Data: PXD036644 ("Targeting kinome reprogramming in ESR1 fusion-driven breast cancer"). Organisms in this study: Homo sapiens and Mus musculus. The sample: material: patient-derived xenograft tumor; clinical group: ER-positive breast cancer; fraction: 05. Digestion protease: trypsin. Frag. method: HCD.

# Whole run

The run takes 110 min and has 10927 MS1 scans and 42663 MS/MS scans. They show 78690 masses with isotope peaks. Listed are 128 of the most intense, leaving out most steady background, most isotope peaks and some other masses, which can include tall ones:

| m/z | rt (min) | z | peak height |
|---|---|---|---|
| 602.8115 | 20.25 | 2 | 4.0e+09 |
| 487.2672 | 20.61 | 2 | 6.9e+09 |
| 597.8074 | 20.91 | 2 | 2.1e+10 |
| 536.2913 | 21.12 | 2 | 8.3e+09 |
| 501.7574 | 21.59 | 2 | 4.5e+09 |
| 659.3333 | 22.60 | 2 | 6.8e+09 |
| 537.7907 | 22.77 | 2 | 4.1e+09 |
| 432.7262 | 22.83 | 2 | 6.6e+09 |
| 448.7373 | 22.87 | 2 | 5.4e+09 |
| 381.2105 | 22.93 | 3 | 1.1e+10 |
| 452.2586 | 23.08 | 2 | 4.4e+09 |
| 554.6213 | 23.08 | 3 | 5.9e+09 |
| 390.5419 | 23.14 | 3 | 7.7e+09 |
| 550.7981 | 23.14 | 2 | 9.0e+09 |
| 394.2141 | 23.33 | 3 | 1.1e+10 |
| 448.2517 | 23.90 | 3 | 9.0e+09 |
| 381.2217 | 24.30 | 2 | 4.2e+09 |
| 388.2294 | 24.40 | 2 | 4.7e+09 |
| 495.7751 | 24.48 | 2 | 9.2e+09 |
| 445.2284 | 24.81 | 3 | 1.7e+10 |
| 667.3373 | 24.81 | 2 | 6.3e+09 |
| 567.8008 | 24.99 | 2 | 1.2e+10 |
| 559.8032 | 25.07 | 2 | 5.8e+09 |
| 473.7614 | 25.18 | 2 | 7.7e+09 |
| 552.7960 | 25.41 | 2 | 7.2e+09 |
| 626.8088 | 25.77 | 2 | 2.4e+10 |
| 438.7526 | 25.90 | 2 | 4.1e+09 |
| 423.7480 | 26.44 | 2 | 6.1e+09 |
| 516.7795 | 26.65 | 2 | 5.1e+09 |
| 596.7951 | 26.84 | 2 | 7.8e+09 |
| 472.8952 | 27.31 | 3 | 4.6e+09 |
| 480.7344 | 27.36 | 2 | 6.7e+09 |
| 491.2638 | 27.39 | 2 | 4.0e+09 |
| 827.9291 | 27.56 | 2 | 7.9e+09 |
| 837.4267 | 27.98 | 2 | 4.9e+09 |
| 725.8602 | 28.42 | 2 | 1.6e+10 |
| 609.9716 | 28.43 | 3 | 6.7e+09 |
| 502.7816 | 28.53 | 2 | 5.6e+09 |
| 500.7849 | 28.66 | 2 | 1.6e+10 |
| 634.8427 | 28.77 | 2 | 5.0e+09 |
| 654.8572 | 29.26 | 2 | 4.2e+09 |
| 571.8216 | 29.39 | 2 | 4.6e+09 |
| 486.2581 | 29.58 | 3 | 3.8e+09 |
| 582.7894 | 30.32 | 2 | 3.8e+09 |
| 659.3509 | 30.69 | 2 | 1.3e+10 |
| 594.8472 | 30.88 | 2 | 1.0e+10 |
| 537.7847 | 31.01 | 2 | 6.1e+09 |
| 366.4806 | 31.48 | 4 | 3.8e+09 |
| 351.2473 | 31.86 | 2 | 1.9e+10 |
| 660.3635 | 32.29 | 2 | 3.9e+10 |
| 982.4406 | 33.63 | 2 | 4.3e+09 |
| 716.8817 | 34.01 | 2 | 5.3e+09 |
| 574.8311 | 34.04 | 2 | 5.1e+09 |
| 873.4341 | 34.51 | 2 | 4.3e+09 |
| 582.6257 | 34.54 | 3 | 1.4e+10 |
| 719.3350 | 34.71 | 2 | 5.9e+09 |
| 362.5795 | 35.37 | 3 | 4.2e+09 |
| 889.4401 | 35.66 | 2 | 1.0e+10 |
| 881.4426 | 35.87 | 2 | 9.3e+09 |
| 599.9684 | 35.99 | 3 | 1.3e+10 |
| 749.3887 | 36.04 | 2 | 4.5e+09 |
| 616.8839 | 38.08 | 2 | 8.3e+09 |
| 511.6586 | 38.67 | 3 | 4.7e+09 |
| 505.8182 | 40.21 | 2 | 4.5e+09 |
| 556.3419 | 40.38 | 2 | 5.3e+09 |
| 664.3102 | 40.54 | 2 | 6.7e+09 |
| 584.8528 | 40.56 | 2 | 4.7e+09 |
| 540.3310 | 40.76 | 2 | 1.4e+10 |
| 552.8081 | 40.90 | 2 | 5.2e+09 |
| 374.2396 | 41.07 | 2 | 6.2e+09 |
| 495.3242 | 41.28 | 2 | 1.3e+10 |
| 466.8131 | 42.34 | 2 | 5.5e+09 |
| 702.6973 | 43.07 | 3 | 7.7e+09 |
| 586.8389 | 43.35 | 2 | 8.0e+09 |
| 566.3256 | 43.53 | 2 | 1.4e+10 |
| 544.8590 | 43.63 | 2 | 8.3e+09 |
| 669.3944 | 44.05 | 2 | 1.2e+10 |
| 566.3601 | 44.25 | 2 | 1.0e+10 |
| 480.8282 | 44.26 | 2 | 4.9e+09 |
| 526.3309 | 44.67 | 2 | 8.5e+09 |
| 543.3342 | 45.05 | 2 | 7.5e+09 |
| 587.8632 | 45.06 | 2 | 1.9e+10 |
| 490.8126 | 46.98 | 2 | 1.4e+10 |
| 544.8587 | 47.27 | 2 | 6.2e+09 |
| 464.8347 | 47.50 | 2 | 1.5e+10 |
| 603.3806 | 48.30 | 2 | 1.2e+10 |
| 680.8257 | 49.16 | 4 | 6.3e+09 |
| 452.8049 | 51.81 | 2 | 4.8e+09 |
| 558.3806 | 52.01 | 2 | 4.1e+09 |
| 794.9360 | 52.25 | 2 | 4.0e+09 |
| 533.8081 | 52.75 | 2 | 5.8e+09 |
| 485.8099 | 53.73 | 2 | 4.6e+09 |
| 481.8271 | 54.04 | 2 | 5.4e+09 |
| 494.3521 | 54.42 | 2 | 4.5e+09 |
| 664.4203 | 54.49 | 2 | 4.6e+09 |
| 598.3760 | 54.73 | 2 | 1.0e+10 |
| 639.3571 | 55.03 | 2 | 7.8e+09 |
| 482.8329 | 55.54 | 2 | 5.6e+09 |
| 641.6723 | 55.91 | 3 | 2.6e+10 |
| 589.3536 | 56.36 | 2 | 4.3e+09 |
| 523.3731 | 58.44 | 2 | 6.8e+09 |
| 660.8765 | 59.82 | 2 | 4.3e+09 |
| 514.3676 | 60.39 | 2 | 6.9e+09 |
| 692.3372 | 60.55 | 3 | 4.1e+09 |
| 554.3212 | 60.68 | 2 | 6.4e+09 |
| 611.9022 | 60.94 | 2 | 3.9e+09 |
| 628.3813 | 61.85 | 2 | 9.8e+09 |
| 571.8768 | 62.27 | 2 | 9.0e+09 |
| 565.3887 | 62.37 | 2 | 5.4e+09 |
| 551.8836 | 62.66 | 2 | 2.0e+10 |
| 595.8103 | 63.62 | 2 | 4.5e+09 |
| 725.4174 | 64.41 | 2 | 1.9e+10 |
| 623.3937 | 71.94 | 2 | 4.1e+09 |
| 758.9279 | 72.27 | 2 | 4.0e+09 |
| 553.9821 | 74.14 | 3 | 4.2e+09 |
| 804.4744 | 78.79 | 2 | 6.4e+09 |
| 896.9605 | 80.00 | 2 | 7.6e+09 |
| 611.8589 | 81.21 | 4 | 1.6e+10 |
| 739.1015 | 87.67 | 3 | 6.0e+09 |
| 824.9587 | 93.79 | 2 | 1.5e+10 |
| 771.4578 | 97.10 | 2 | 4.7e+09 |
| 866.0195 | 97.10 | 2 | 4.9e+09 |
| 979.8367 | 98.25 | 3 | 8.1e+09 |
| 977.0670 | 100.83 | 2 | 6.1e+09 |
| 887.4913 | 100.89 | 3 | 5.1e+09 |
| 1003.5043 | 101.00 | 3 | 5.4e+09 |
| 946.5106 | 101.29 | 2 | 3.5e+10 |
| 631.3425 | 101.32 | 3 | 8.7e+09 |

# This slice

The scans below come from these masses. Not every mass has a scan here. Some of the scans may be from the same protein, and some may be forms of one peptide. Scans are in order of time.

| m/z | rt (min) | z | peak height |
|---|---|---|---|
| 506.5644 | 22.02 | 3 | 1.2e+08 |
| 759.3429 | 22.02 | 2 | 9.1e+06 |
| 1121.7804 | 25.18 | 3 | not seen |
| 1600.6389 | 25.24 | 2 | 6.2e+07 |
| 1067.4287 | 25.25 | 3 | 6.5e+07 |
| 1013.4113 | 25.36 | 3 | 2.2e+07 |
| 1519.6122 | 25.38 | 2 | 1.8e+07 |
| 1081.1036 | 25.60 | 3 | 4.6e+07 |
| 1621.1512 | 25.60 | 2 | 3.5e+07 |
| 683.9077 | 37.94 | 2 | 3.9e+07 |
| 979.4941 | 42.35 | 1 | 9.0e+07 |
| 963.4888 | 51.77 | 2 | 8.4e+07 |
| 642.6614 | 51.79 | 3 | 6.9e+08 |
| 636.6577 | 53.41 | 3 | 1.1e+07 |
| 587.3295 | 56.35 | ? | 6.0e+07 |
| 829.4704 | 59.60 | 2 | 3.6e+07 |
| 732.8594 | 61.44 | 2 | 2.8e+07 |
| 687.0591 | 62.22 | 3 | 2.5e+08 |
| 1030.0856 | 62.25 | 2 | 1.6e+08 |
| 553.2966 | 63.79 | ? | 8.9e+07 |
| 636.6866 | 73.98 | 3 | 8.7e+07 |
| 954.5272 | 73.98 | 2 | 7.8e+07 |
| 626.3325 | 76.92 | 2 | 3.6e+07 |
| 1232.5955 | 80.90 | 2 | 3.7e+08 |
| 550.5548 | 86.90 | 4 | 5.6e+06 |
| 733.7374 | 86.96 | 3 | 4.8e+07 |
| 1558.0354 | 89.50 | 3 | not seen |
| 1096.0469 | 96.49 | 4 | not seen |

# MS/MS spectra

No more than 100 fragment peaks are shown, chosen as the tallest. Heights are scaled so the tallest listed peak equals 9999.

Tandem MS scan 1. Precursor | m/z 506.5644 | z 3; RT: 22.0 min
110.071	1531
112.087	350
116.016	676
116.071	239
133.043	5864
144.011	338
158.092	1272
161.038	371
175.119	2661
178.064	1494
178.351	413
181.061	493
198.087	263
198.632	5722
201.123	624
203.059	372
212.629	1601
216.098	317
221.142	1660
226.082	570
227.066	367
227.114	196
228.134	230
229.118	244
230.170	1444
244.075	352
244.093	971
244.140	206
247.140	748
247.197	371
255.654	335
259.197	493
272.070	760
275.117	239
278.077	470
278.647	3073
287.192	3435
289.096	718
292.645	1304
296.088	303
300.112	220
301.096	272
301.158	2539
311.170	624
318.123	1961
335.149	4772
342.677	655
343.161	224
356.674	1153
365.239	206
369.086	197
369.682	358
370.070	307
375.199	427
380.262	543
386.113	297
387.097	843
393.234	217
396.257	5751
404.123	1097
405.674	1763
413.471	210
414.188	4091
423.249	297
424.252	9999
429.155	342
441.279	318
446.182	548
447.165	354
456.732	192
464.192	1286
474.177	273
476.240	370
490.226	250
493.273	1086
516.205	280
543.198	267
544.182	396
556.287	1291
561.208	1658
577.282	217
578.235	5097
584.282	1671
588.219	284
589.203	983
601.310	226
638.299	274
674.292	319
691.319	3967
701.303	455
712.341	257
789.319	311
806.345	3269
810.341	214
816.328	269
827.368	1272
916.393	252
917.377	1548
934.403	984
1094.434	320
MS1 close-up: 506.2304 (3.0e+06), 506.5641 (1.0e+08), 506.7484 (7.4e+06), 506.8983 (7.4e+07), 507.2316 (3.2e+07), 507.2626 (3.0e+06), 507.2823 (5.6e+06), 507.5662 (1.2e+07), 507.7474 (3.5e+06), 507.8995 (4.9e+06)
Likeliest peptide: [TMT6plex]-GHC[Carbamidomethyl]QDINEC[Carbamidomethyl]R (confidence 0.99)
From: Latent-transforming growth factor beta-binding protein 2 (Ltbp2, O08999, Mus musculus)
Assigned peaks: 110.07 imm H | 112.09 imm R-NH3 | 133.04 imm C(cam) | 158.09 y1-NH3 | 175.12 y1 | 201.12 int(DI-CO) | 212.63 b2++ | 216.10 int(QD-CO) | 228.13 int(IN) | 229.12 int(DI) | 230.17 intact tag | 244.09 int(QD) | 259.20 a1 | 287.19 b1 | 289.10 int(C[Carbamidomethyl]Q) | 292.65 b3++ | 318.12 y2-NH3 | 335.15 y2 | 343.16 int(DIN) | 356.67 b4++ | 396.26 a2 | 404.12 int(C[Carbamidomethyl]QD) | 405.67 b5-NH3++ | 414.19 b5++ | 424.25 b2 | 446.18 y3-H2O | 447.17 y3-NH3 | 464.19 y3 | 556.29 a3 | 561.21 y4-NH3 | 578.24 y4 | 584.28 b3 | 674.29 y5-NH3 | 691.32 y5 | 712.34 b4 | 789.32 y6-NH3 | 806.35 y6 | 810.34 b5-NH3 | 827.37 b5 | 916.39 y7-H2O | 917.38 y7-NH3 | 934.40 y7 | 1094.43 y8

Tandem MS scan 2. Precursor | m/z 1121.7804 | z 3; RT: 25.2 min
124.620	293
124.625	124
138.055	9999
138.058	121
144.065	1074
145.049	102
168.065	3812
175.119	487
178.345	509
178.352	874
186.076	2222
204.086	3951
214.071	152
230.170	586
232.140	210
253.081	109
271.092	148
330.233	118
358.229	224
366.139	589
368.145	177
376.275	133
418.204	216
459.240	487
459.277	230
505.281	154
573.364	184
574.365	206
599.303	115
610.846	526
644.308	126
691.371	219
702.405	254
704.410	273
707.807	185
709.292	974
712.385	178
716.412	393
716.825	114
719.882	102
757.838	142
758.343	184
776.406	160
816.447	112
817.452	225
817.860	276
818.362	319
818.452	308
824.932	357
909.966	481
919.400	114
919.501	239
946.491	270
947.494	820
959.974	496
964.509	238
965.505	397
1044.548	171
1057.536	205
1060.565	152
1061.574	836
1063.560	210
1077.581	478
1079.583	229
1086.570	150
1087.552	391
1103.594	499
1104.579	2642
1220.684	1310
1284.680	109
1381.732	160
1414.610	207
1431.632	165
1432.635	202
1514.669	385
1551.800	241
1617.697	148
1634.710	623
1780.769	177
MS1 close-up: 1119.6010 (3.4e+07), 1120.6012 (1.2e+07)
Likeliest peptide: [TMT6plex]-N[Glycan:HexNAc4Hex6Fuc1]YTDC[Carbamidomethyl]TSEGR with an M+1 precursor (confidence 0.90)
From: Fibronectin (Fn1, P11276, Mus musculus)
Assigned peaks: 138.06 oxonium HexNAc fragment | 144.07 oxonium HexNAc fragment | 168.07 oxonium HexNAc-2H2O | 175.12 y1 | 186.08 oxonium HexNAc-H2O | 204.09 oxonium HexNAc | 230.17 intact tag | 232.14 y2 | 366.14 oxonium HexHexNAc | 709.29 y6 | 817.86 Y1++ | 818.36 Y1++ isotope | 919.40 Y2++ | 1431.63 Y0 | 1432.64 Y0 isotope | 1634.71 Y1 | 1780.77 Y1+Fuc

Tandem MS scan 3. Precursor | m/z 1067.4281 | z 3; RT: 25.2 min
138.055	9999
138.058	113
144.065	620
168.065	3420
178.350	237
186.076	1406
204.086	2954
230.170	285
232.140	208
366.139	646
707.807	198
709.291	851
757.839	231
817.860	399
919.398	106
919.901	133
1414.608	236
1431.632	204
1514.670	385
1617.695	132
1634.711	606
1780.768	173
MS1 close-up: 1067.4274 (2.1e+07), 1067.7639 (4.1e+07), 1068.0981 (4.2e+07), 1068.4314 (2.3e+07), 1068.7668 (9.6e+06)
Likeliest peptide: [TMT6plex]-N[Glycan:HexNAc4Hex5Fuc1]YTDC[Carbamidomethyl]TSEGR (confidence 0.90)
From: Fibronectin (Fn1, P11276, Mus musculus)
Assigned peaks: 138.06 oxonium HexNAc fragment | 144.07 oxonium HexNAc fragment | 168.07 oxonium HexNAc-2H2O | 186.08 oxonium HexNAc-H2O | 204.09 oxonium HexNAc | 230.17 intact tag | 232.14 y2 | 366.14 oxonium HexHexNAc | 709.29 y6 | 817.86 Y1++ | 919.40 Y2++ | 919.90 Y2++ isotope | 1431.63 Y0 | 1634.71 Y1 | 1780.77 Y1+Fuc

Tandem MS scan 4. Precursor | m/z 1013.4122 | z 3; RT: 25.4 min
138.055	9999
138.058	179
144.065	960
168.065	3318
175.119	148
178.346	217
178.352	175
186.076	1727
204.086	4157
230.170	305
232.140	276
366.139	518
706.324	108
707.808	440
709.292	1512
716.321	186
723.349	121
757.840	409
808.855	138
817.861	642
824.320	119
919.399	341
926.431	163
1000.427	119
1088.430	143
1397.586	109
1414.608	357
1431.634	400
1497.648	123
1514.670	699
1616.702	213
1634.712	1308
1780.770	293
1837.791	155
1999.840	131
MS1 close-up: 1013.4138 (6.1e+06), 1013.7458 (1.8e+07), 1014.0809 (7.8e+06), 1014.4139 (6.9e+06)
Likeliest peptide: [TMT6plex]-N[Glycan:HexNAc4Hex4Fuc1]YTDC[Carbamidomethyl]TSEGR (confidence 0.90)
From: Fibronectin (Fn1, P11276, Mus musculus)
Assigned peaks: 138.06 oxonium HexNAc fragment | 144.07 oxonium HexNAc fragment | 168.07 oxonium HexNAc-2H2O | 175.12 y1 | 186.08 oxonium HexNAc-H2O | 204.09 oxonium HexNAc | 230.17 intact tag | 232.14 y2 | 366.14 oxonium HexHexNAc | 706.32 b4-NH3 | 709.29 y6 | 716.32 Y0++ | 723.35 b4 | 817.86 Y1++ | 824.32 y7 | 919.40 Y2++ | 1000.43 Y3++ | 1088.43 y9 | 1431.63 Y0 | 1634.71 Y1 | 1780.77 Y1+Fuc | 1837.79 Y2 | 1999.84 Y3

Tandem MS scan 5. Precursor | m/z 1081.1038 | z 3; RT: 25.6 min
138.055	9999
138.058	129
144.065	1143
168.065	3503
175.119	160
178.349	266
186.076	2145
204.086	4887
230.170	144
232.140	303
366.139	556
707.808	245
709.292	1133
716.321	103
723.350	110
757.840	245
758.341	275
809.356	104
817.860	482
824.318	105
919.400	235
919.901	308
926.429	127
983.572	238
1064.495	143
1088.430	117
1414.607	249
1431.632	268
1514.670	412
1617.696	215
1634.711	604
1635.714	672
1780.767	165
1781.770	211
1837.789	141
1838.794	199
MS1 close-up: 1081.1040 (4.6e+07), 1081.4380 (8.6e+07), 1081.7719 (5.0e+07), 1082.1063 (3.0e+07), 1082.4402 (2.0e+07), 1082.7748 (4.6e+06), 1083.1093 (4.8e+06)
Likeliest peptide: [TMT6plex]-N[Glycan:HexNAc5Hex4Fuc1]YTDC[Carbamidomethyl]TSEGR (confidence 0.90)
From: Fibronectin (Fn1, P11276, Mus musculus)
Assigned peaks: 138.06 oxonium HexNAc fragment | 144.07 oxonium HexNAc fragment | 168.07 oxonium HexNAc-2H2O | 175.12 y1 | 186.08 oxonium HexNAc-H2O | 204.09 oxonium HexNAc | 230.17 intact tag | 232.14 y2 | 366.14 oxonium HexHexNAc | 709.29 y6 | 716.32 Y0++ | 723.35 b4 | 817.86 Y1++ | 824.32 y7 | 919.40 Y2++ | 919.90 Y2++ isotope | 1088.43 y9 | 1431.63 Y0 | 1634.71 Y1 | 1635.71 Y1 isotope | 1780.77 Y1+Fuc | 1781.77 Y1+Fuc isotope | 1837.79 Y2 | 1838.79 Y2 isotope

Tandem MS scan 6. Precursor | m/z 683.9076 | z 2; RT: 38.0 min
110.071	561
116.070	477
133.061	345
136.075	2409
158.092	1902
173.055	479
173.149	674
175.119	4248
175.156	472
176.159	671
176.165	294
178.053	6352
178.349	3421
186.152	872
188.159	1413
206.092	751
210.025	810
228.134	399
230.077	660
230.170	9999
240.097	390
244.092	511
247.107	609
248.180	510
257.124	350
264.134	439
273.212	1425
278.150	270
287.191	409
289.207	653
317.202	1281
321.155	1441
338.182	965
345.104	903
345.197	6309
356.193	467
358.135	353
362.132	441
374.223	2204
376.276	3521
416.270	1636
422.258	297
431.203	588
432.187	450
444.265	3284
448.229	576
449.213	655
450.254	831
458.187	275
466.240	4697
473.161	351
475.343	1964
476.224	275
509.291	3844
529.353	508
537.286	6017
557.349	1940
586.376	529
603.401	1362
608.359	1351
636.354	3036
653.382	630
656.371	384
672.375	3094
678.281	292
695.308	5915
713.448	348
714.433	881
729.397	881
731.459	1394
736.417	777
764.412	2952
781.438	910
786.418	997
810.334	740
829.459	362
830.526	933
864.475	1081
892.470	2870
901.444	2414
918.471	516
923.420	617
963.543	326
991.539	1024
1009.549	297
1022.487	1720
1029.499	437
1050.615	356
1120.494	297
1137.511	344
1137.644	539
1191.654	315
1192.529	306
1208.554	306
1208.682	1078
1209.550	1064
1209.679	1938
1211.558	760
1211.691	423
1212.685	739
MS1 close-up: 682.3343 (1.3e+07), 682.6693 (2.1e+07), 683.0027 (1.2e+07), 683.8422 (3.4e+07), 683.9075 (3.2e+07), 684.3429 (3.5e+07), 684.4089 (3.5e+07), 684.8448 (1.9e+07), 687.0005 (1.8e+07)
Likeliest peptide: [TMT6plex]-SGYVQQVK[TMT6plex] (confidence 0.99)
From: Fumarate hydratase, mitochondrial (FH, P07954)
Assigned peaks: 136.08 imm Y | 230.17 intact tag | 289.21 a1 | 317.20 b1 | 356.19 int(VQQ) | 374.22 b2 | 376.28 y1 | 475.34 y2 | 509.29 a3 | 537.29 b3 | 586.38 y3-NH3 | 603.40 y3 | 608.36 a4 | 636.35 b4 | 713.45 y4-H2O | 714.43 y4-NH3 | 731.46 y4 | 736.42 a5 | 764.41 b5 | 830.53 y5 | 864.48 a6 | 892.47 b6 | 963.54 a7 | 991.54 b7 | 1050.62 y7

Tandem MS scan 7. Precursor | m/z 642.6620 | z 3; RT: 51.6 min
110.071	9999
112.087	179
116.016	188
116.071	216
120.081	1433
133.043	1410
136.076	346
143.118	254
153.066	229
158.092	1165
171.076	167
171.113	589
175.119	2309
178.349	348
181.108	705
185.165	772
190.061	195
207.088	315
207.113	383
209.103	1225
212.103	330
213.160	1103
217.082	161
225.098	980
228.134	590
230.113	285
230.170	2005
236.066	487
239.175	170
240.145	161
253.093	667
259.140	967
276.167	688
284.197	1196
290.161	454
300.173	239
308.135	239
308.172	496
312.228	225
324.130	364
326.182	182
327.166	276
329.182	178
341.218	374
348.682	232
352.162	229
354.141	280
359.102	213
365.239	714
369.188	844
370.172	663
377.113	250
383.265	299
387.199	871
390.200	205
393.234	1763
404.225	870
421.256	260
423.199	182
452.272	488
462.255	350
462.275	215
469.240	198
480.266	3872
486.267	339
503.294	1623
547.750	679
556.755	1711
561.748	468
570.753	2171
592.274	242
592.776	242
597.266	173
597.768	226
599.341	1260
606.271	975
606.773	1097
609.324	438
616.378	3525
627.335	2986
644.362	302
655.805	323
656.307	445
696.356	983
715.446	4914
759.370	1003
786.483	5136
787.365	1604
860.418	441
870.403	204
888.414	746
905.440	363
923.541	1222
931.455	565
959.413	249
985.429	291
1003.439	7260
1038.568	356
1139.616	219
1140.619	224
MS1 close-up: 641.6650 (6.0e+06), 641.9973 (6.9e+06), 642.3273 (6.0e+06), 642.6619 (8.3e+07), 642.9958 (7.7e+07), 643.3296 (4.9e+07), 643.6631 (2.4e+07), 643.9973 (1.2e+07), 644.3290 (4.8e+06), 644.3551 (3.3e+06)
Likeliest peptide: [TMT6plex]-YSFC[Carbamidomethyl]TDHAVLVQTR (confidence 0.99)
From: Fibronectin (Fn1, P11276, Mus musculus)
Assigned peaks: 110.07 imm H | 112.09 imm R-NH3 | 120.08 imm F | 133.04 imm C(cam) | 136.08 imm Y | 143.12 int(AV-CO) | 158.09 y1-NH3 | 171.11 int(AV) | 175.12 y1 | 181.11 int(HA-CO) | 185.17 int(VL-CO) | 209.10 int(HA) | 212.10 int(QT-H2O) | 213.16 int(VL) | 217.08 int(TD) | 225.10 int(DH-CO) | 228.13 int(VQ) | 230.11 int(QT) | 230.17 intact tag | 253.09 int(DH) | 259.14 y2-NH3 | 276.17 y2 | 284.20 int(AVL) | 308.17 int(HAV) | 312.23 int(VLV) | 324.13 int(DHA) | 329.18 int(VQT) | 341.22 int(LVQ) | 354.14 int(TDH) | 359.10 int(C[Carbamidomethyl]TD-H2O) | 365.24 a1 | 377.11 int(C[Carbamidomethyl]TD) | 383.27 int(AVLV) | 387.20 y3-NH3 | 393.23 b1 | 404.23 y3 | 421.26 int(HAVL) | 423.20 int(DHAV) | 452.27 a2 | 462.26 b2-H2O | 462.28 y8++ | 480.27 b2 | 486.27 y4-NH3 | 503.29 y4 | 561.75 b7-H2O++ | 570.75 b7++ | 597.27 b8-H2O++ | 597.77 b8-H2O++ isotope | 599.34 a3 | 606.27 b8++ | 606.77 b8++ isotope | 609.32 b3-H2O | 616.38 y5 | 627.34 b3 | 655.81 b9++ | 656.31 b9++ isotope | 715.45 y6 | 759.37 a4 | 786.48 y7 | 787.37 b4 | 860.42 a5 | 870.40 b5-H2O | 888.41 b5 | 923.54 y8 | 985.43 b6-H2O | 1003.44 b6 | 1038.57 y9 | 1139.62 y10 | 1140.62 y10 isotope

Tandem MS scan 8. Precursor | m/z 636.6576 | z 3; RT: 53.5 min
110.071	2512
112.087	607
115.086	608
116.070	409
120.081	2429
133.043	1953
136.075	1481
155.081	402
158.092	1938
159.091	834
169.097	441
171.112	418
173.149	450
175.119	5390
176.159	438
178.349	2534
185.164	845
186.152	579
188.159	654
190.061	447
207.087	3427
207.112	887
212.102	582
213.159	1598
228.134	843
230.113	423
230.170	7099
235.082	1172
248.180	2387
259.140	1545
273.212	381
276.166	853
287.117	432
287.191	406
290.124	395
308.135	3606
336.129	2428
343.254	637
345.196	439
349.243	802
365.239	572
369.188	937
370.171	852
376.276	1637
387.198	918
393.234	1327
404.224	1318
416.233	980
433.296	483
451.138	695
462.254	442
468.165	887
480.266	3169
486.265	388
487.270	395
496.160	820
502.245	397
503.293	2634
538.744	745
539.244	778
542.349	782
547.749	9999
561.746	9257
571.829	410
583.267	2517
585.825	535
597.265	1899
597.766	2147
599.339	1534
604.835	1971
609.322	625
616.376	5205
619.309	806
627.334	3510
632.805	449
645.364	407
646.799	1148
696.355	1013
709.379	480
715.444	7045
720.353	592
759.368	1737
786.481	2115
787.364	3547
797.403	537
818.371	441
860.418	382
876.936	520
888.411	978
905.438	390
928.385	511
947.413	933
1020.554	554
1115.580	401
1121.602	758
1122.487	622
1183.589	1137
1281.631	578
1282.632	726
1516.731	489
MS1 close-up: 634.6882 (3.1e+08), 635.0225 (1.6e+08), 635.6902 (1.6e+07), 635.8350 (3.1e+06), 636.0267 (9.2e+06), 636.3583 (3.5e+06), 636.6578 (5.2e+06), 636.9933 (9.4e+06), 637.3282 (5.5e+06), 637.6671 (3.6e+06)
Compared with scan 7, the neutral mass is about 18.01 Da lighter. Recurring here: scan 7's b5, y1, y2, y3, y4, y5, y6 and y7. Shifted by that mass, divided by the ion's charge: that scan's b7++ to 561.75, b8++ to 597.27, b9++ to 646.80, y9 to 1020.55, y10 to 1121.60.
Likeliest peptide: [TMT6plex]-YSFC[Carbamidomethyl]TD[Dehydrated]HAVLVQTR (confidence 0.85); alternatively something else (confidence 0.15)
From: Fibronectin (Fn1, P11276, Mus musculus)
Assigned peaks: 110.07 imm H | 112.09 imm R-NH3 | 120.08 imm F | 133.04 imm C(cam) | 136.08 imm Y | 158.09 y1-NH3 | 171.11 int(AV) | 175.12 y1 | 185.16 int(VL-CO) | 207.09 int(D[Dehydrated]H-CO) | 212.10 int(QT-H2O) | 213.16 int(VL) | 228.13 int(VQ) | 230.11 int(QT) | 230.17 intact tag | 235.08 int(D[Dehydrated]H) | 259.14 y2-NH3 | 276.17 y2 | 336.13 int(TD[Dehydrated]H) | 365.24 a1 | 387.20 y3-NH3 | 393.23 b1 | 404.22 y3 | 462.25 b2-H2O | 480.27 b2 | 486.27 y4-NH3 | 496.16 int(C[Carbamidomethyl]TD[Dehydrated]H) | 503.29 y4 | 561.75 b7++ | 597.27 b8++ | 597.77 b8++ isotope | 599.34 a3 | 609.32 b3-H2O | 616.38 y5 | 627.33 b3 | 632.81 y11-NH3++ | 646.80 b9++ | 715.44 y6 | 759.37 a4 | 786.48 y7 | 787.36 b4 | 860.42 a5 | 888.41 b5 | 1020.55 y9 | 1121.60 y10 | 1122.49 b7 | 1281.63 y11 | 1282.63 y11 isotope

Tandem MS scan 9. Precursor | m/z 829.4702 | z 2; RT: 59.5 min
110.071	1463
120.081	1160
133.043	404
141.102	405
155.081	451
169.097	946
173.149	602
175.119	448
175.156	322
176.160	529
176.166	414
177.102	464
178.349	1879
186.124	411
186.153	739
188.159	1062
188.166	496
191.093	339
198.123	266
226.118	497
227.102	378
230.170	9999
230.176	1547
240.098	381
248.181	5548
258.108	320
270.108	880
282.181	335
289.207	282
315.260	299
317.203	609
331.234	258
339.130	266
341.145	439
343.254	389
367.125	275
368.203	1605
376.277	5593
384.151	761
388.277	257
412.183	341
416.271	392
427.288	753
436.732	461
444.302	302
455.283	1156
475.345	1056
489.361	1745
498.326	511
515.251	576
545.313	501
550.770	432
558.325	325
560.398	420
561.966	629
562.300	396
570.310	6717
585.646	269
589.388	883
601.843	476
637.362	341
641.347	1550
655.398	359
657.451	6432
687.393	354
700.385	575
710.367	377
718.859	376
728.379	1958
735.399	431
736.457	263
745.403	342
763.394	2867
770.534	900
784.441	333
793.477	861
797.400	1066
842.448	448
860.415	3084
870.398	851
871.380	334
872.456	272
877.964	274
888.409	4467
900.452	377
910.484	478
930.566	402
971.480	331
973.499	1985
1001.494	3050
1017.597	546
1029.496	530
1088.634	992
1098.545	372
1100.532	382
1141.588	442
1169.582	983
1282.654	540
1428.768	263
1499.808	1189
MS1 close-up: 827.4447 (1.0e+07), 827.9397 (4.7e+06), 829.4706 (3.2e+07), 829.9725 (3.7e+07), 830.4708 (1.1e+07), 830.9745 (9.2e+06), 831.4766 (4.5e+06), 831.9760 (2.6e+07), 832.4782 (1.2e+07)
Likeliest peptide: [TMT6plex]-PQDASC[Carbamidomethyl]LPALK[TMT6plex] (confidence 0.99)
From: Presequence protease, mitochondrial (PITRM1, Q5JRX3)
Assigned peaks: 133.04 imm C(cam) | 230.17 intact tag | 282.18 int(LPA) | 376.28 y1 | 427.29 a2 | 455.28 b2 | 489.36 y2 | 560.40 y3 | 570.31 b3 | 641.35 b4 | 657.45 y4 | 700.39 a5 | 710.37 b5-H2O | 728.38 b5 | 770.53 y5 | 860.42 a6 | 870.40 b6-H2O | 871.38 b6-NH3 | 888.41 b6 | 930.57 y6 | 973.50 a7 | 1001.49 b7 | 1017.60 y7 | 1088.63 y8 | 1098.55 b8 | 1141.59 a9 | 1169.58 b9

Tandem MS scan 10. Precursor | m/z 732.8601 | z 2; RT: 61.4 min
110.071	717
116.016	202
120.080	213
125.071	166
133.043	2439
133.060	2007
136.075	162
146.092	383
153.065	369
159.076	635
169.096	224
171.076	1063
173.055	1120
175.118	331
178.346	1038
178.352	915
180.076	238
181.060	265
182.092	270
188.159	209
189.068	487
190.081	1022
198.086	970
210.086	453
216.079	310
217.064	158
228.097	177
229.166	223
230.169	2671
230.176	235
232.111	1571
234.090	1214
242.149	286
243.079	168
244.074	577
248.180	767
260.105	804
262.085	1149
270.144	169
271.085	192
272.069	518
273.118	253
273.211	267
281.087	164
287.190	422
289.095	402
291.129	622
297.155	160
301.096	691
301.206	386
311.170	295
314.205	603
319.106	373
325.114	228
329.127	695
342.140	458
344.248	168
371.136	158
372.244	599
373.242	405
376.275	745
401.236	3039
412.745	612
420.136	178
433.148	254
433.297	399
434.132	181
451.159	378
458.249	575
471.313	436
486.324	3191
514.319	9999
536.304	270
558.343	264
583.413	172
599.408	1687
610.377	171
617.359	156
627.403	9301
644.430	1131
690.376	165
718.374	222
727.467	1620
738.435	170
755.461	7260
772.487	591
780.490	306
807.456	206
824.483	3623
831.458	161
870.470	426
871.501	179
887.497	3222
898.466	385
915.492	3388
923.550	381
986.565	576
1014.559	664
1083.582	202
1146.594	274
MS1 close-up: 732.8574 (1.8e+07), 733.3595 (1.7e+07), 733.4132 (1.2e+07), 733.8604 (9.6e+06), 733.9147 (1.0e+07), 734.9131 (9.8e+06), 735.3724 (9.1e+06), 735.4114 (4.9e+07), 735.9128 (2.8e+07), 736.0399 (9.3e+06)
Likeliest peptide: [TMT6plex]-GNLLQC[Carbamidomethyl]VC[Carbamidomethyl]TGN (confidence 0.99)
From: Fibronectin (Fn1, P11276, Mus musculus)
Assigned peaks: 133.04 imm C(cam) | 133.06 y1 | 159.08 int(TG) | 173.06 y2-NH3 | 190.08 y2 | 230.17 intact tag | 232.11 int(C[Carbamidomethyl]V-CO) | 234.09 int(C[Carbamidomethyl]T-CO) | 242.15 int(LQ) | 244.07 int(C[Carbamidomethyl]T-H2O) | 260.11 int(C[Carbamidomethyl]V) | 262.09 int(C[Carbamidomethyl]T) | 273.12 y3-H2O | 287.19 b1 | 289.10 int(QC[Carbamidomethyl]) | 291.13 y3 | 301.10 int(C[Carbamidomethyl]TG-H2O) | 319.11 int(C[Carbamidomethyl]TG) | 373.24 a2 | 401.24 b2 | 420.14 int(C[Carbamidomethyl]VC[Carbamidomethyl]) | 433.15 y4-H2O | 434.13 y4-NH3 | 451.16 y4 | 486.32 a3 | 514.32 b3 | 599.41 a4 | 610.38 b4-NH3 | 627.40 b4 | 727.47 a5 | 738.44 b5-NH3 | 755.46 b5 | 887.50 a6 | 898.47 b6-NH3 | 915.49 b6 | 986.57 a7 | 1014.56 b7

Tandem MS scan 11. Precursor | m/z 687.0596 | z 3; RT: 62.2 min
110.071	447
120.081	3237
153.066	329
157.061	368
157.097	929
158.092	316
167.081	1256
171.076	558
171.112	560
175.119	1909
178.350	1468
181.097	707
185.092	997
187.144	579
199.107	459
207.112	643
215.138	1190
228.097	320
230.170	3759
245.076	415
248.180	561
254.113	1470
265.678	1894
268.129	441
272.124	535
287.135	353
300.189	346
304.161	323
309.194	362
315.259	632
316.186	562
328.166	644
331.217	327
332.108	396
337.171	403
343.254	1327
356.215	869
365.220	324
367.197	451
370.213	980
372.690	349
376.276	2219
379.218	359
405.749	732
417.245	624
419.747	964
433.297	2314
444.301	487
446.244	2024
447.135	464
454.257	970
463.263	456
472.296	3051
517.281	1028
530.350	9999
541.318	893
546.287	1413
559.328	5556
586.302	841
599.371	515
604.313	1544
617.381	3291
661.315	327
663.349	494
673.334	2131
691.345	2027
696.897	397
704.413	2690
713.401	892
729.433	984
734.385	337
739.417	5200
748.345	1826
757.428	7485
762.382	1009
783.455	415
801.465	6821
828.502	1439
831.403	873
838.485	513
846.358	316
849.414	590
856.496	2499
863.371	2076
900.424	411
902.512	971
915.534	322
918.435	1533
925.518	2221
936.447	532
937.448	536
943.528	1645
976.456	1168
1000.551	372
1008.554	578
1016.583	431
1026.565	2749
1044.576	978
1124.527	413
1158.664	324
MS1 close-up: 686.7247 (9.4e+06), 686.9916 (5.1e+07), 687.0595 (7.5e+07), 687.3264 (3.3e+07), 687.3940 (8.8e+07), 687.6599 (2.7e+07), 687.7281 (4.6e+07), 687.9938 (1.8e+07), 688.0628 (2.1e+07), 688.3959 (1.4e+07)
Likeliest peptide: [TMT6plex]-LESPTVSTLTPSSPGK[TMT6plex] (confidence 0.99)
From: Pyrroline-5-carboxylate reductase 2 (PYCR2, Q96C36)
Assigned peaks: 157.10 int(SP-CO) | 167.08 int(SP-H2O) | 171.11 int(PT-CO) | 181.10 int(PT-H2O) | 185.09 int(SP) | 187.14 int(TL-CO) | 199.11 int(PT) | 215.14 int(TL) | 230.17 intact tag | 254.11 int(PSS-H2O) | 265.68 y3++ | 272.12 int(PSS) | 300.19 y4-H2O++ | 309.19 y4++ | 315.26 a1 | 316.19 int(TLT) | 343.25 b1 | 376.28 y1 | 433.30 y2 | 444.30 a2 | 472.30 b2 | 530.35 y3 | 541.32 b3-H2O | 559.33 b3 | 599.37 y4-H2O | 617.38 y4 | 704.41 y5 | 729.43 a5 | 739.42 b5-H2O | 757.43 b5 | 783.46 y6-H2O | 801.47 y6 | 828.50 a6 | 838.49 b6-H2O | 856.50 b6 | 902.51 y7 | 915.53 a7 | 925.52 b7-H2O | 943.53 b7 | 1016.58 a8 | 1026.57 b8-H2O | 1044.58 b8

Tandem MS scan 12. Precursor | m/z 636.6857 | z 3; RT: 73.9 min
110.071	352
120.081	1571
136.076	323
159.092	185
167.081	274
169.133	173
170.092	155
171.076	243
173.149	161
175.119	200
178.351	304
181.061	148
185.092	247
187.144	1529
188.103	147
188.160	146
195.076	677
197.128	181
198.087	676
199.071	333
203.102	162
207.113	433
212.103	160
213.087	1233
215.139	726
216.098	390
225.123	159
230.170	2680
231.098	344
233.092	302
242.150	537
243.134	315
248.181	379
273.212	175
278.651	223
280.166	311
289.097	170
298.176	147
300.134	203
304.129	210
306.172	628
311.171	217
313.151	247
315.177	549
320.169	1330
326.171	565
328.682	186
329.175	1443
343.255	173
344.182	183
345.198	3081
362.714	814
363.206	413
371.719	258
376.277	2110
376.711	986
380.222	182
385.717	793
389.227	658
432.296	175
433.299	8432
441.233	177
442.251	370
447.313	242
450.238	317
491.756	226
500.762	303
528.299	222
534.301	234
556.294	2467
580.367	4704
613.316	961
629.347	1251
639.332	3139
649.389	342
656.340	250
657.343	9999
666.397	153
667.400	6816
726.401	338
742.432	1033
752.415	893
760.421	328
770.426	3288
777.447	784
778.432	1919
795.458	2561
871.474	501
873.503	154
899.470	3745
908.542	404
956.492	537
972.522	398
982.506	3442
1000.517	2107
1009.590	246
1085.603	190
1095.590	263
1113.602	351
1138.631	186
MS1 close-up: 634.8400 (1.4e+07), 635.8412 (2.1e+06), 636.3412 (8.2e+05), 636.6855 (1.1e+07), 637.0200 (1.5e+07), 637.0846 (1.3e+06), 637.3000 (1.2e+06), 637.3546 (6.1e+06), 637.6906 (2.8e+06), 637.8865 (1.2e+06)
Likeliest peptide: [TMT6plex]-DPNTIETLQSFGK[TMT6plex] (confidence 0.99)
From: Presequence protease, mitochondrial (PITRM1, Q5JRX3)
Assigned peaks: 120.08 imm F | 187.14 int(TI-CO) | 188.10 int(NT-CO) | 197.13 int(TI-H2O) | 198.09 int(NT-H2O) | 203.10 int(ET-CO) | 212.10 int(PN) | 213.09 int(ET-H2O) | 215.14 int(TI) | 216.10 int(NT) | 225.12 int(IE-H2O) | 230.17 intact tag | 231.10 int(ET) | 242.15 int(LQ) | 243.13 int(IE) | 313.15 int(PNT) | 326.17 int(TIE-H2O) | 344.18 int(TIE) | 345.20 b1 | 376.28 y1 | 389.23 y5-H2O++ | 433.30 y2 | 442.25 b2 | 528.30 a3 | 556.29 b3 | 580.37 y3 | 629.35 a4 | 639.33 b4-H2O | 649.39 y4-H2O | 657.34 b4 | 667.40 y4 | 742.43 a5 | 752.42 b5-H2O | 770.43 b5 | 777.45 y5-H2O | 778.43 y5-NH3 | 795.46 y5 | 871.47 a6 | 899.47 b6 | 908.54 y6 | 972.52 a7 | 982.51 b7-H2O | 1000.52 b7 | 1009.59 y7 | 1085.60 a8 | 1095.59 b8-H2O | 1113.60 b8 | 1138.63 y8

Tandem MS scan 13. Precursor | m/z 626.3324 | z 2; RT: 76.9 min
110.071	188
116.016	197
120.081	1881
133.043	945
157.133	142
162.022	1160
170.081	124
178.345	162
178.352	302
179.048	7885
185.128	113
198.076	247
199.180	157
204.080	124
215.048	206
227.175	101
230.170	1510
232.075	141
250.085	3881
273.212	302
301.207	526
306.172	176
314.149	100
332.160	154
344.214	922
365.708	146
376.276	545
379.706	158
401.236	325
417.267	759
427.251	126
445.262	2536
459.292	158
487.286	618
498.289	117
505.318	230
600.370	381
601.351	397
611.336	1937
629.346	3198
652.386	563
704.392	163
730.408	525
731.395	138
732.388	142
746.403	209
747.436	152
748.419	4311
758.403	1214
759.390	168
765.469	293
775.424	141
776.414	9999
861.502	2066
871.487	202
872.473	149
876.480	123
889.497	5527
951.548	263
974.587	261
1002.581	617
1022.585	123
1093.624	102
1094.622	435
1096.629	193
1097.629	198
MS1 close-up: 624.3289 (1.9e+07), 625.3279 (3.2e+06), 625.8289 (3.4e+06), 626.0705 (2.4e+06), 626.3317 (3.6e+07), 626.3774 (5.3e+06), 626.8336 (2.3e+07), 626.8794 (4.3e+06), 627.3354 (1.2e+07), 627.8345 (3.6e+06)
Likeliest peptide: [TMT6plex]-NTPSFLIAC[Carbamidomethyl] (confidence 0.99)
From: Signal recognition particle receptor subunit beta (SRPRB, Q9Y5M8)
Assigned peaks: 120.08 imm F | 133.04 imm C(cam) | 157.13 int(IA-CO) | 179.05 y1 | 185.13 int(IA) | 199.18 int(LI-CO) | 227.18 int(LI) | 230.17 intact tag | 232.08 y2-H2O | 250.09 y2 | 314.15 int(PSF-H2O) | 332.16 int(PSF) | 344.21 b1 | 417.27 a2 | 427.25 b2-H2O | 445.26 b2 | 601.35 a4 | 611.34 b4-H2O | 629.35 b4 | 748.42 a5 | 758.40 b5-H2O | 759.39 b5-NH3 | 776.41 b5 | 861.50 a6 | 871.49 b6-H2O | 872.47 b6-NH3 | 889.50 b6 | 974.59 a7 | 1002.58 b7

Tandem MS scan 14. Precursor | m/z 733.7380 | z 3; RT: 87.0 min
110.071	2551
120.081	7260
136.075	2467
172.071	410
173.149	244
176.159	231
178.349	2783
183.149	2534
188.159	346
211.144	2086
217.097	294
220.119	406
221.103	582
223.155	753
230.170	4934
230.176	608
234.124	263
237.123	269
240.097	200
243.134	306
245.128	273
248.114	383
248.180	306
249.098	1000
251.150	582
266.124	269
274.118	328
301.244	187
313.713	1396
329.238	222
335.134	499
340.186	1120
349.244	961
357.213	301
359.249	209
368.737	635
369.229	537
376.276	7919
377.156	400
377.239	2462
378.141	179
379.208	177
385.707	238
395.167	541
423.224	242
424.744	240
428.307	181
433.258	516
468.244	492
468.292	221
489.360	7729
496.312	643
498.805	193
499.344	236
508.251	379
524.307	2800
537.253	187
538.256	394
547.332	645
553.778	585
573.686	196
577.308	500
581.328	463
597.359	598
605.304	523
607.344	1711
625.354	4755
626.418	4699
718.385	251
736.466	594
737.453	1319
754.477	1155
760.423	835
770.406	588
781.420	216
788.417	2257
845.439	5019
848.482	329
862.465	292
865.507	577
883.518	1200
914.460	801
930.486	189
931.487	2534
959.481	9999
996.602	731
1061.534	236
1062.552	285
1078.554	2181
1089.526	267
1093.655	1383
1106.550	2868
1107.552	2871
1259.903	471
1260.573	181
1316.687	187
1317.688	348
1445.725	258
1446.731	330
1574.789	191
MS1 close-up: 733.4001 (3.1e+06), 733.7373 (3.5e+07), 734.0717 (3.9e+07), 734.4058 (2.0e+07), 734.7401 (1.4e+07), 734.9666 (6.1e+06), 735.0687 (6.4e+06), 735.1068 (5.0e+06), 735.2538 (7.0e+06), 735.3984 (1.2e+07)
Likeliest peptide: [TMT6plex]-FFTYGNFPLEQHLK[TMT6plex] (confidence 0.99)
From: Presequence protease, mitochondrial (PITRM1, Q5JRX3)
Assigned peaks: 110.07 imm H | 120.08 imm F | 136.08 imm Y | 172.07 int(GN) | 183.15 int(PL-CO) | 211.14 int(PL) | 223.16 int(HL-CO) | 230.17 intact tag | 243.13 int(LE) | 245.13 int(FP) | 251.15 int(HL) | 266.12 int(QH) | 313.71 y3++ | 335.13 int(YGN) | 340.19 int(PLE) | 349.24 a1 | 359.25 y1-NH3 | 369.23 y4-NH3++ | 376.28 y1 | 377.16 int(EQH-H2O) | 377.24 b1 | 379.21 int(QHL) | 395.17 int(EQH) | 433.26 y5-H2O++ | 468.24 int(PLEQ) | 489.36 y2 | 496.31 a2 | 498.81 y6++ | 508.25 int(LEQH) | 524.31 b2 | 547.33 y7++ | 597.36 a3 | 605.30 int(PLEQH) | 607.34 b3-H2O | 625.35 b3 | 626.42 y3 | 718.39 int(PLEQHL) | 736.47 y4-H2O | 737.45 y4-NH3 | 754.48 y4 | 760.42 a4 | 770.41 b4-H2O | 788.42 b4 | 845.44 b5 | 865.51 y5-H2O | 883.52 y5 | 931.49 a6 | 959.48 b6 | 996.60 y6 | 1078.55 a7 | 1089.53 b7-NH3 | 1093.66 y7 | 1106.55 b7 | 1107.55 b7 isotope | 1316.69 b9 | 1445.73 b10 | 1446.73 b10 isotope

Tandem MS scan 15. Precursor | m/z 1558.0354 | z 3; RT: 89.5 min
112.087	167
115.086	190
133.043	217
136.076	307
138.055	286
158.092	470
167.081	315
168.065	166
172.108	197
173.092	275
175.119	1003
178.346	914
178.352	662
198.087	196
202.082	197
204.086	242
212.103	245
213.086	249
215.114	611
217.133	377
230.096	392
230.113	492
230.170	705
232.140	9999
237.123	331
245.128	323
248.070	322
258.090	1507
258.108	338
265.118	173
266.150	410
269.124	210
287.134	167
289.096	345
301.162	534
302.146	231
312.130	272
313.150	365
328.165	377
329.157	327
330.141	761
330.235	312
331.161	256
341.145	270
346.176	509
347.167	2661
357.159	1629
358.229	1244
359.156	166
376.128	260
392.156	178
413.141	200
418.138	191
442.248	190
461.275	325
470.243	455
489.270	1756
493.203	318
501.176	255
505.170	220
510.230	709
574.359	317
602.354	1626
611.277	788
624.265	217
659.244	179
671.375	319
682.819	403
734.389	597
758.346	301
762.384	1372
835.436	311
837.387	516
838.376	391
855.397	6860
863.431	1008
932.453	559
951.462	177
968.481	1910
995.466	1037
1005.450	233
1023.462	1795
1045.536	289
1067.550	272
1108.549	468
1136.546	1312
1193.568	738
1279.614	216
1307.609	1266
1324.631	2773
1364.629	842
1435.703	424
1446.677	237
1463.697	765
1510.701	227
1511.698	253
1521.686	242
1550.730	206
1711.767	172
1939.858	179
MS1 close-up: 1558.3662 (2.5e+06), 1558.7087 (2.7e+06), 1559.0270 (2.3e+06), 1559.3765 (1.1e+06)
Likeliest peptide: [TMT6plex]-QMLC[Carbamidomethyl]TC[Carbamidomethyl]LGNGVSC[Carbamidomethyl]QETAVTQTYGGNSNGEPC[Carbamidomethyl]VLPFTYN[Deamidated]GR with an M+1 precursor (confidence 0.90)
From: Fibronectin (Fn1, P11276, Mus musculus)
Assigned peaks: 112.09 imm R-NH3 | 133.04 imm C(cam) | 136.08 imm Y | 158.09 y1-NH3 | 173.09 int(TA) | 175.12 y1 | 202.08 int(NS) | 212.10 int(TQ-H2O) | 215.11 y2-NH3 | 217.13 int(PF-CO) | 230.10 int(PC[Carbamidomethyl]-CO) | 230.11 int(TQ) | 230.17 intact tag | 232.14 y2 | 237.12 int(TY-CO) | 245.13 int(PF) | 248.07 int(SC[Carbamidomethyl]) | 258.09 int(PC[Carbamidomethyl]) | 258.11 int(QE) | 265.12 int(TY) | 289.10 int(C[Carbamidomethyl]Q) | 313.15 int(TQT-H2O) | 328.17 int(PFT-H2O) | 329.16 y3-H2O | 330.14 y3-NH3 | 330.24 a1 | 331.16 int(TQT) | 341.15 int(QET-H2O) | 346.18 int(PFT) | 347.17 y3 | 357.16 int(PC[Carbamidomethyl]V) | 358.23 b1 | 359.16 int(QET) | 376.13 int(SC[Carbamidomethyl]Q) | 392.16 int(YGGN) | 418.14 int(C[Carbamidomethyl]QE) | 461.28 a2 | 470.24 int(PC[Carbamidomethyl]VL) | 489.27 b2 | 493.20 y4-NH3 | 505.17 int(SC[Carbamidomethyl]QE) | 510.23 y4 | 574.36 a3 | 602.35 b3 | 611.28 y5 | 624.27 int(PFTYN[Deamidated]) | 734.39 a4 | 758.35 y6 | 762.38 b4 | 835.44 a5 | 837.39 y7-H2O | 838.38 y7-NH3 | 855.40 y7 | 863.43 b5 | 951.46 y8-NH3 | 968.48 y8 | 995.47 a6 | 1005.45 b6-H2O | 1023.46 b6 | 1067.55 y9 | 1108.55 a7 | 1136.55 b7 | 1193.57 b8 | 1279.61 a9 | 1307.61 b9 | 1324.63 y11 | 1364.63 b10 | 1435.70 a11 | 1446.68 b11-NH3 | 1463.70 b11 | 1510.70 y13 | 1511.70 y13 isotope | 1550.73 b12 | 1711.77 y15 | 1939.86 y18

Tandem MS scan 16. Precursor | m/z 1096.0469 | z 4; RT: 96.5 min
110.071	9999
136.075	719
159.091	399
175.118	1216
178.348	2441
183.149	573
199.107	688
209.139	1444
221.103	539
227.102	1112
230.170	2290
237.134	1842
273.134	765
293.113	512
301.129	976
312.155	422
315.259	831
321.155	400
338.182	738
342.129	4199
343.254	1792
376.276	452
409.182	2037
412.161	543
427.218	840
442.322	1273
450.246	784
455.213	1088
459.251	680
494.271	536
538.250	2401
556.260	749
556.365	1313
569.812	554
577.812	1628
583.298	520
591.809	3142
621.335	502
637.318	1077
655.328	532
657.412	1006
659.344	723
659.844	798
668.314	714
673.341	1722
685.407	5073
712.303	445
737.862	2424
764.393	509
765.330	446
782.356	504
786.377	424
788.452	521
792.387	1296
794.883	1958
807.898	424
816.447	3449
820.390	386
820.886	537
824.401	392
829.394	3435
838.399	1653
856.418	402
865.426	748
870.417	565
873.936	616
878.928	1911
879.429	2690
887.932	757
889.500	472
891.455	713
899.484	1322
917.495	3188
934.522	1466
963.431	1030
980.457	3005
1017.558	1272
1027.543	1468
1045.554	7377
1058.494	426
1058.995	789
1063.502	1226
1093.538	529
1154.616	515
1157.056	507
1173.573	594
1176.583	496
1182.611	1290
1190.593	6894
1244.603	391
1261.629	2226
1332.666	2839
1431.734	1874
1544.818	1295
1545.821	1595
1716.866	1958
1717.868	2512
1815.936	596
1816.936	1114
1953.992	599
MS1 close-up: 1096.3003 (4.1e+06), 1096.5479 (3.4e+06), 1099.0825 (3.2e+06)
Likeliest peptide: [TMT6plex]-LVNEMTQHYENSVPEDLTVHVGDIVAAPLPTNGSWYR (confidence 0.99)
From: Tudor and KH domain-containing protein (TDRKH, Q9Y2W6)
Assigned peaks: 110.07 imm H | 136.08 imm Y | 159.09 imm W | 175.12 y1 | 199.11 int(PT) | 209.14 int(VH-CO) | 227.10 int(PE) | 230.17 intact tag | 237.13 int(VH) | 273.13 int(HY-CO) | 293.11 int(YE) | 301.13 int(HY) | 315.26 a1 | 321.16 y2-NH3 | 338.18 y2 | 342.13 int(PED) | 343.25 b1 | 409.18 int(HVGD) | 442.32 b2 | 455.21 int(PEDL) | 556.26 int(PEDLT) | 556.37 b3 | 583.30 b8-NH3++ | 591.81 b8++ | 655.33 int(PEDLTV) | 657.41 a4 | 668.31 y5 | 673.34 b9++ | 685.41 b4 | 737.86 b10++ | 764.39 y14-NH3++ | 765.33 y6-NH3 | 782.36 y6 | 786.38 b11-NH3++ | 788.45 a5 | 794.88 b11++ | 816.45 b5 | 829.39 b12-H2O++ | 838.40 b12++ | 878.93 b13-H2O++ | 879.43 b13-H2O++ isotope | 887.93 b13++ | 889.50 a6 | 899.48 b6-H2O | 917.50 b6 | 963.43 y8-NH3 | 980.46 y8 | 1017.56 a7 | 1027.54 b7-H2O | 1045.55 b7 | 1058.49 b16++ | 1059.00 b16++ isotope | 1093.54 y9 | 1154.62 a8 | 1157.06 b18-NH3++ | 1173.57 y10-NH3 | 1182.61 b8 | 1190.59 y10 | 1244.60 y11-NH3 | 1261.63 y11 | 1332.67 y12 | 1431.73 y13 | 1544.82 y14 | 1545.82 y14 isotope | 1716.87 y16 | 1717.87 y16 isotope | 1815.94 y17 | 1816.94 y17 isotope

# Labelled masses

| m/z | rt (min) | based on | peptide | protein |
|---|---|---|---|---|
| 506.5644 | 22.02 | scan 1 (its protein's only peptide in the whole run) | [TMT6plex]-GHC[Carbamidomethyl]QDINEC[Carbamidomethyl]R | Ltbp2 (rests on one peptide) |
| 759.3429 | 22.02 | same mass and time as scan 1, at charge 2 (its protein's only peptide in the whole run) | [TMT6plex]-GHC[Carbamidomethyl]QDINEC[Carbamidomethyl]R | Ltbp2 (rests on one peptide) |
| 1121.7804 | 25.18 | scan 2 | [TMT6plex]-N[Glycan:HexNAc4Hex6Fuc1]YTDC[Carbamidomethyl]TSEGR with an M+1 precursor | Fn1 |
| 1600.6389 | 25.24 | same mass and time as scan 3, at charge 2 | [TMT6plex]-N[Glycan:HexNAc4Hex5Fuc1]YTDC[Carbamidomethyl]TSEGR | Fn1 |
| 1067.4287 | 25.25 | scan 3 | [TMT6plex]-N[Glycan:HexNAc4Hex5Fuc1]YTDC[Carbamidomethyl]TSEGR | Fn1 |
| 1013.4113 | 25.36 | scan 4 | [TMT6plex]-N[Glycan:HexNAc4Hex4Fuc1]YTDC[Carbamidomethyl]TSEGR | Fn1 |
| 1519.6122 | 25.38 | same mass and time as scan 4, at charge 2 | [TMT6plex]-N[Glycan:HexNAc4Hex4Fuc1]YTDC[Carbamidomethyl]TSEGR | Fn1 |
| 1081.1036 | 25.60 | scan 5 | [TMT6plex]-N[Glycan:HexNAc5Hex4Fuc1]YTDC[Carbamidomethyl]TSEGR | Fn1 |
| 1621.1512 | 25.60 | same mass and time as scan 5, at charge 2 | [TMT6plex]-N[Glycan:HexNAc5Hex4Fuc1]YTDC[Carbamidomethyl]TSEGR | Fn1 |
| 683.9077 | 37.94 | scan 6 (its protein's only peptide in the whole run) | [TMT6plex]-SGYVQQVK[TMT6plex] | FH (rests on one peptide) |
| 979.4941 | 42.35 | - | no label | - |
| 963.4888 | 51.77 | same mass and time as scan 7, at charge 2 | [TMT6plex]-YSFC[Carbamidomethyl]TDHAVLVQTR | Fn1 |
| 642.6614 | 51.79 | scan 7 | [TMT6plex]-YSFC[Carbamidomethyl]TDHAVLVQTR | Fn1 |
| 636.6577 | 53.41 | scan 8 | [TMT6plex]-YSFC[Carbamidomethyl]TD[Dehydrated]HAVLVQTR | Fn1 |
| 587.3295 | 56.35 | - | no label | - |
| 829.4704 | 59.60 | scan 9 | [TMT6plex]-PQDASC[Carbamidomethyl]LPALK[TMT6plex] | PITRM1 |
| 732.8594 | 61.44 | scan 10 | [TMT6plex]-GNLLQC[Carbamidomethyl]VC[Carbamidomethyl]TGN | Fn1 |
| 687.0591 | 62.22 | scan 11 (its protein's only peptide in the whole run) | [TMT6plex]-LESPTVSTLTPSSPGK[TMT6plex] | PYCR2 (rests on one peptide) |
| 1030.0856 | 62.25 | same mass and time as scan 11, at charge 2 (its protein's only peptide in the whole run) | [TMT6plex]-LESPTVSTLTPSSPGK[TMT6plex] | PYCR2 (rests on one peptide) |
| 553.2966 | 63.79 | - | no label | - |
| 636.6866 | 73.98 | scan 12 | [TMT6plex]-DPNTIETLQSFGK[TMT6plex] | PITRM1 |
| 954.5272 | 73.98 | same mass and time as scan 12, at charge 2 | [TMT6plex]-DPNTIETLQSFGK[TMT6plex] | PITRM1 |
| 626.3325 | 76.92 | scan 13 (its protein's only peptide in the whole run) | [TMT6plex]-NTPSFLIAC[Carbamidomethyl] | SRPRB (rests on one peptide) |
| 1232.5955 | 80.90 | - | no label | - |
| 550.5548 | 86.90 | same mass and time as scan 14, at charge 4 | [TMT6plex]-FFTYGNFPLEQHLK[TMT6plex] | PITRM1 |
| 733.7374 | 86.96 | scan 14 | [TMT6plex]-FFTYGNFPLEQHLK[TMT6plex] | PITRM1 |
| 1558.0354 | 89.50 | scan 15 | [TMT6plex]-QMLC[Carbamidomethyl]TC[Carbamidomethyl]LGNGVSC[Carbamidomethyl]QETAVTQTYGGNSNGEPC[Carbamidomethyl]VLPFTYN[Deamidated]GR with an M+1 precursor | Fn1 |
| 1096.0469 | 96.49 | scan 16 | [TMT6plex]-LVNEMTQHYENSVPEDLTVHVGDIVAAPLPTNGSWYR | TDRKH |

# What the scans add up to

- Scans 2, 3, 4, 5, 7, 8, 10 and 15: 4 peptides of Fibronectin (Fn1, P11276, Mus musculus). These scans cover residues 254-264, 330-369, 398-411 and 430-439 of its 2477 residues.
- Scans 9, 12 and 14: 3 peptides of Presequence protease, mitochondrial (PITRM1, Q5JRX3). These scans cover residues 265-278, 551-561 and 925-937 of its 1037 residues.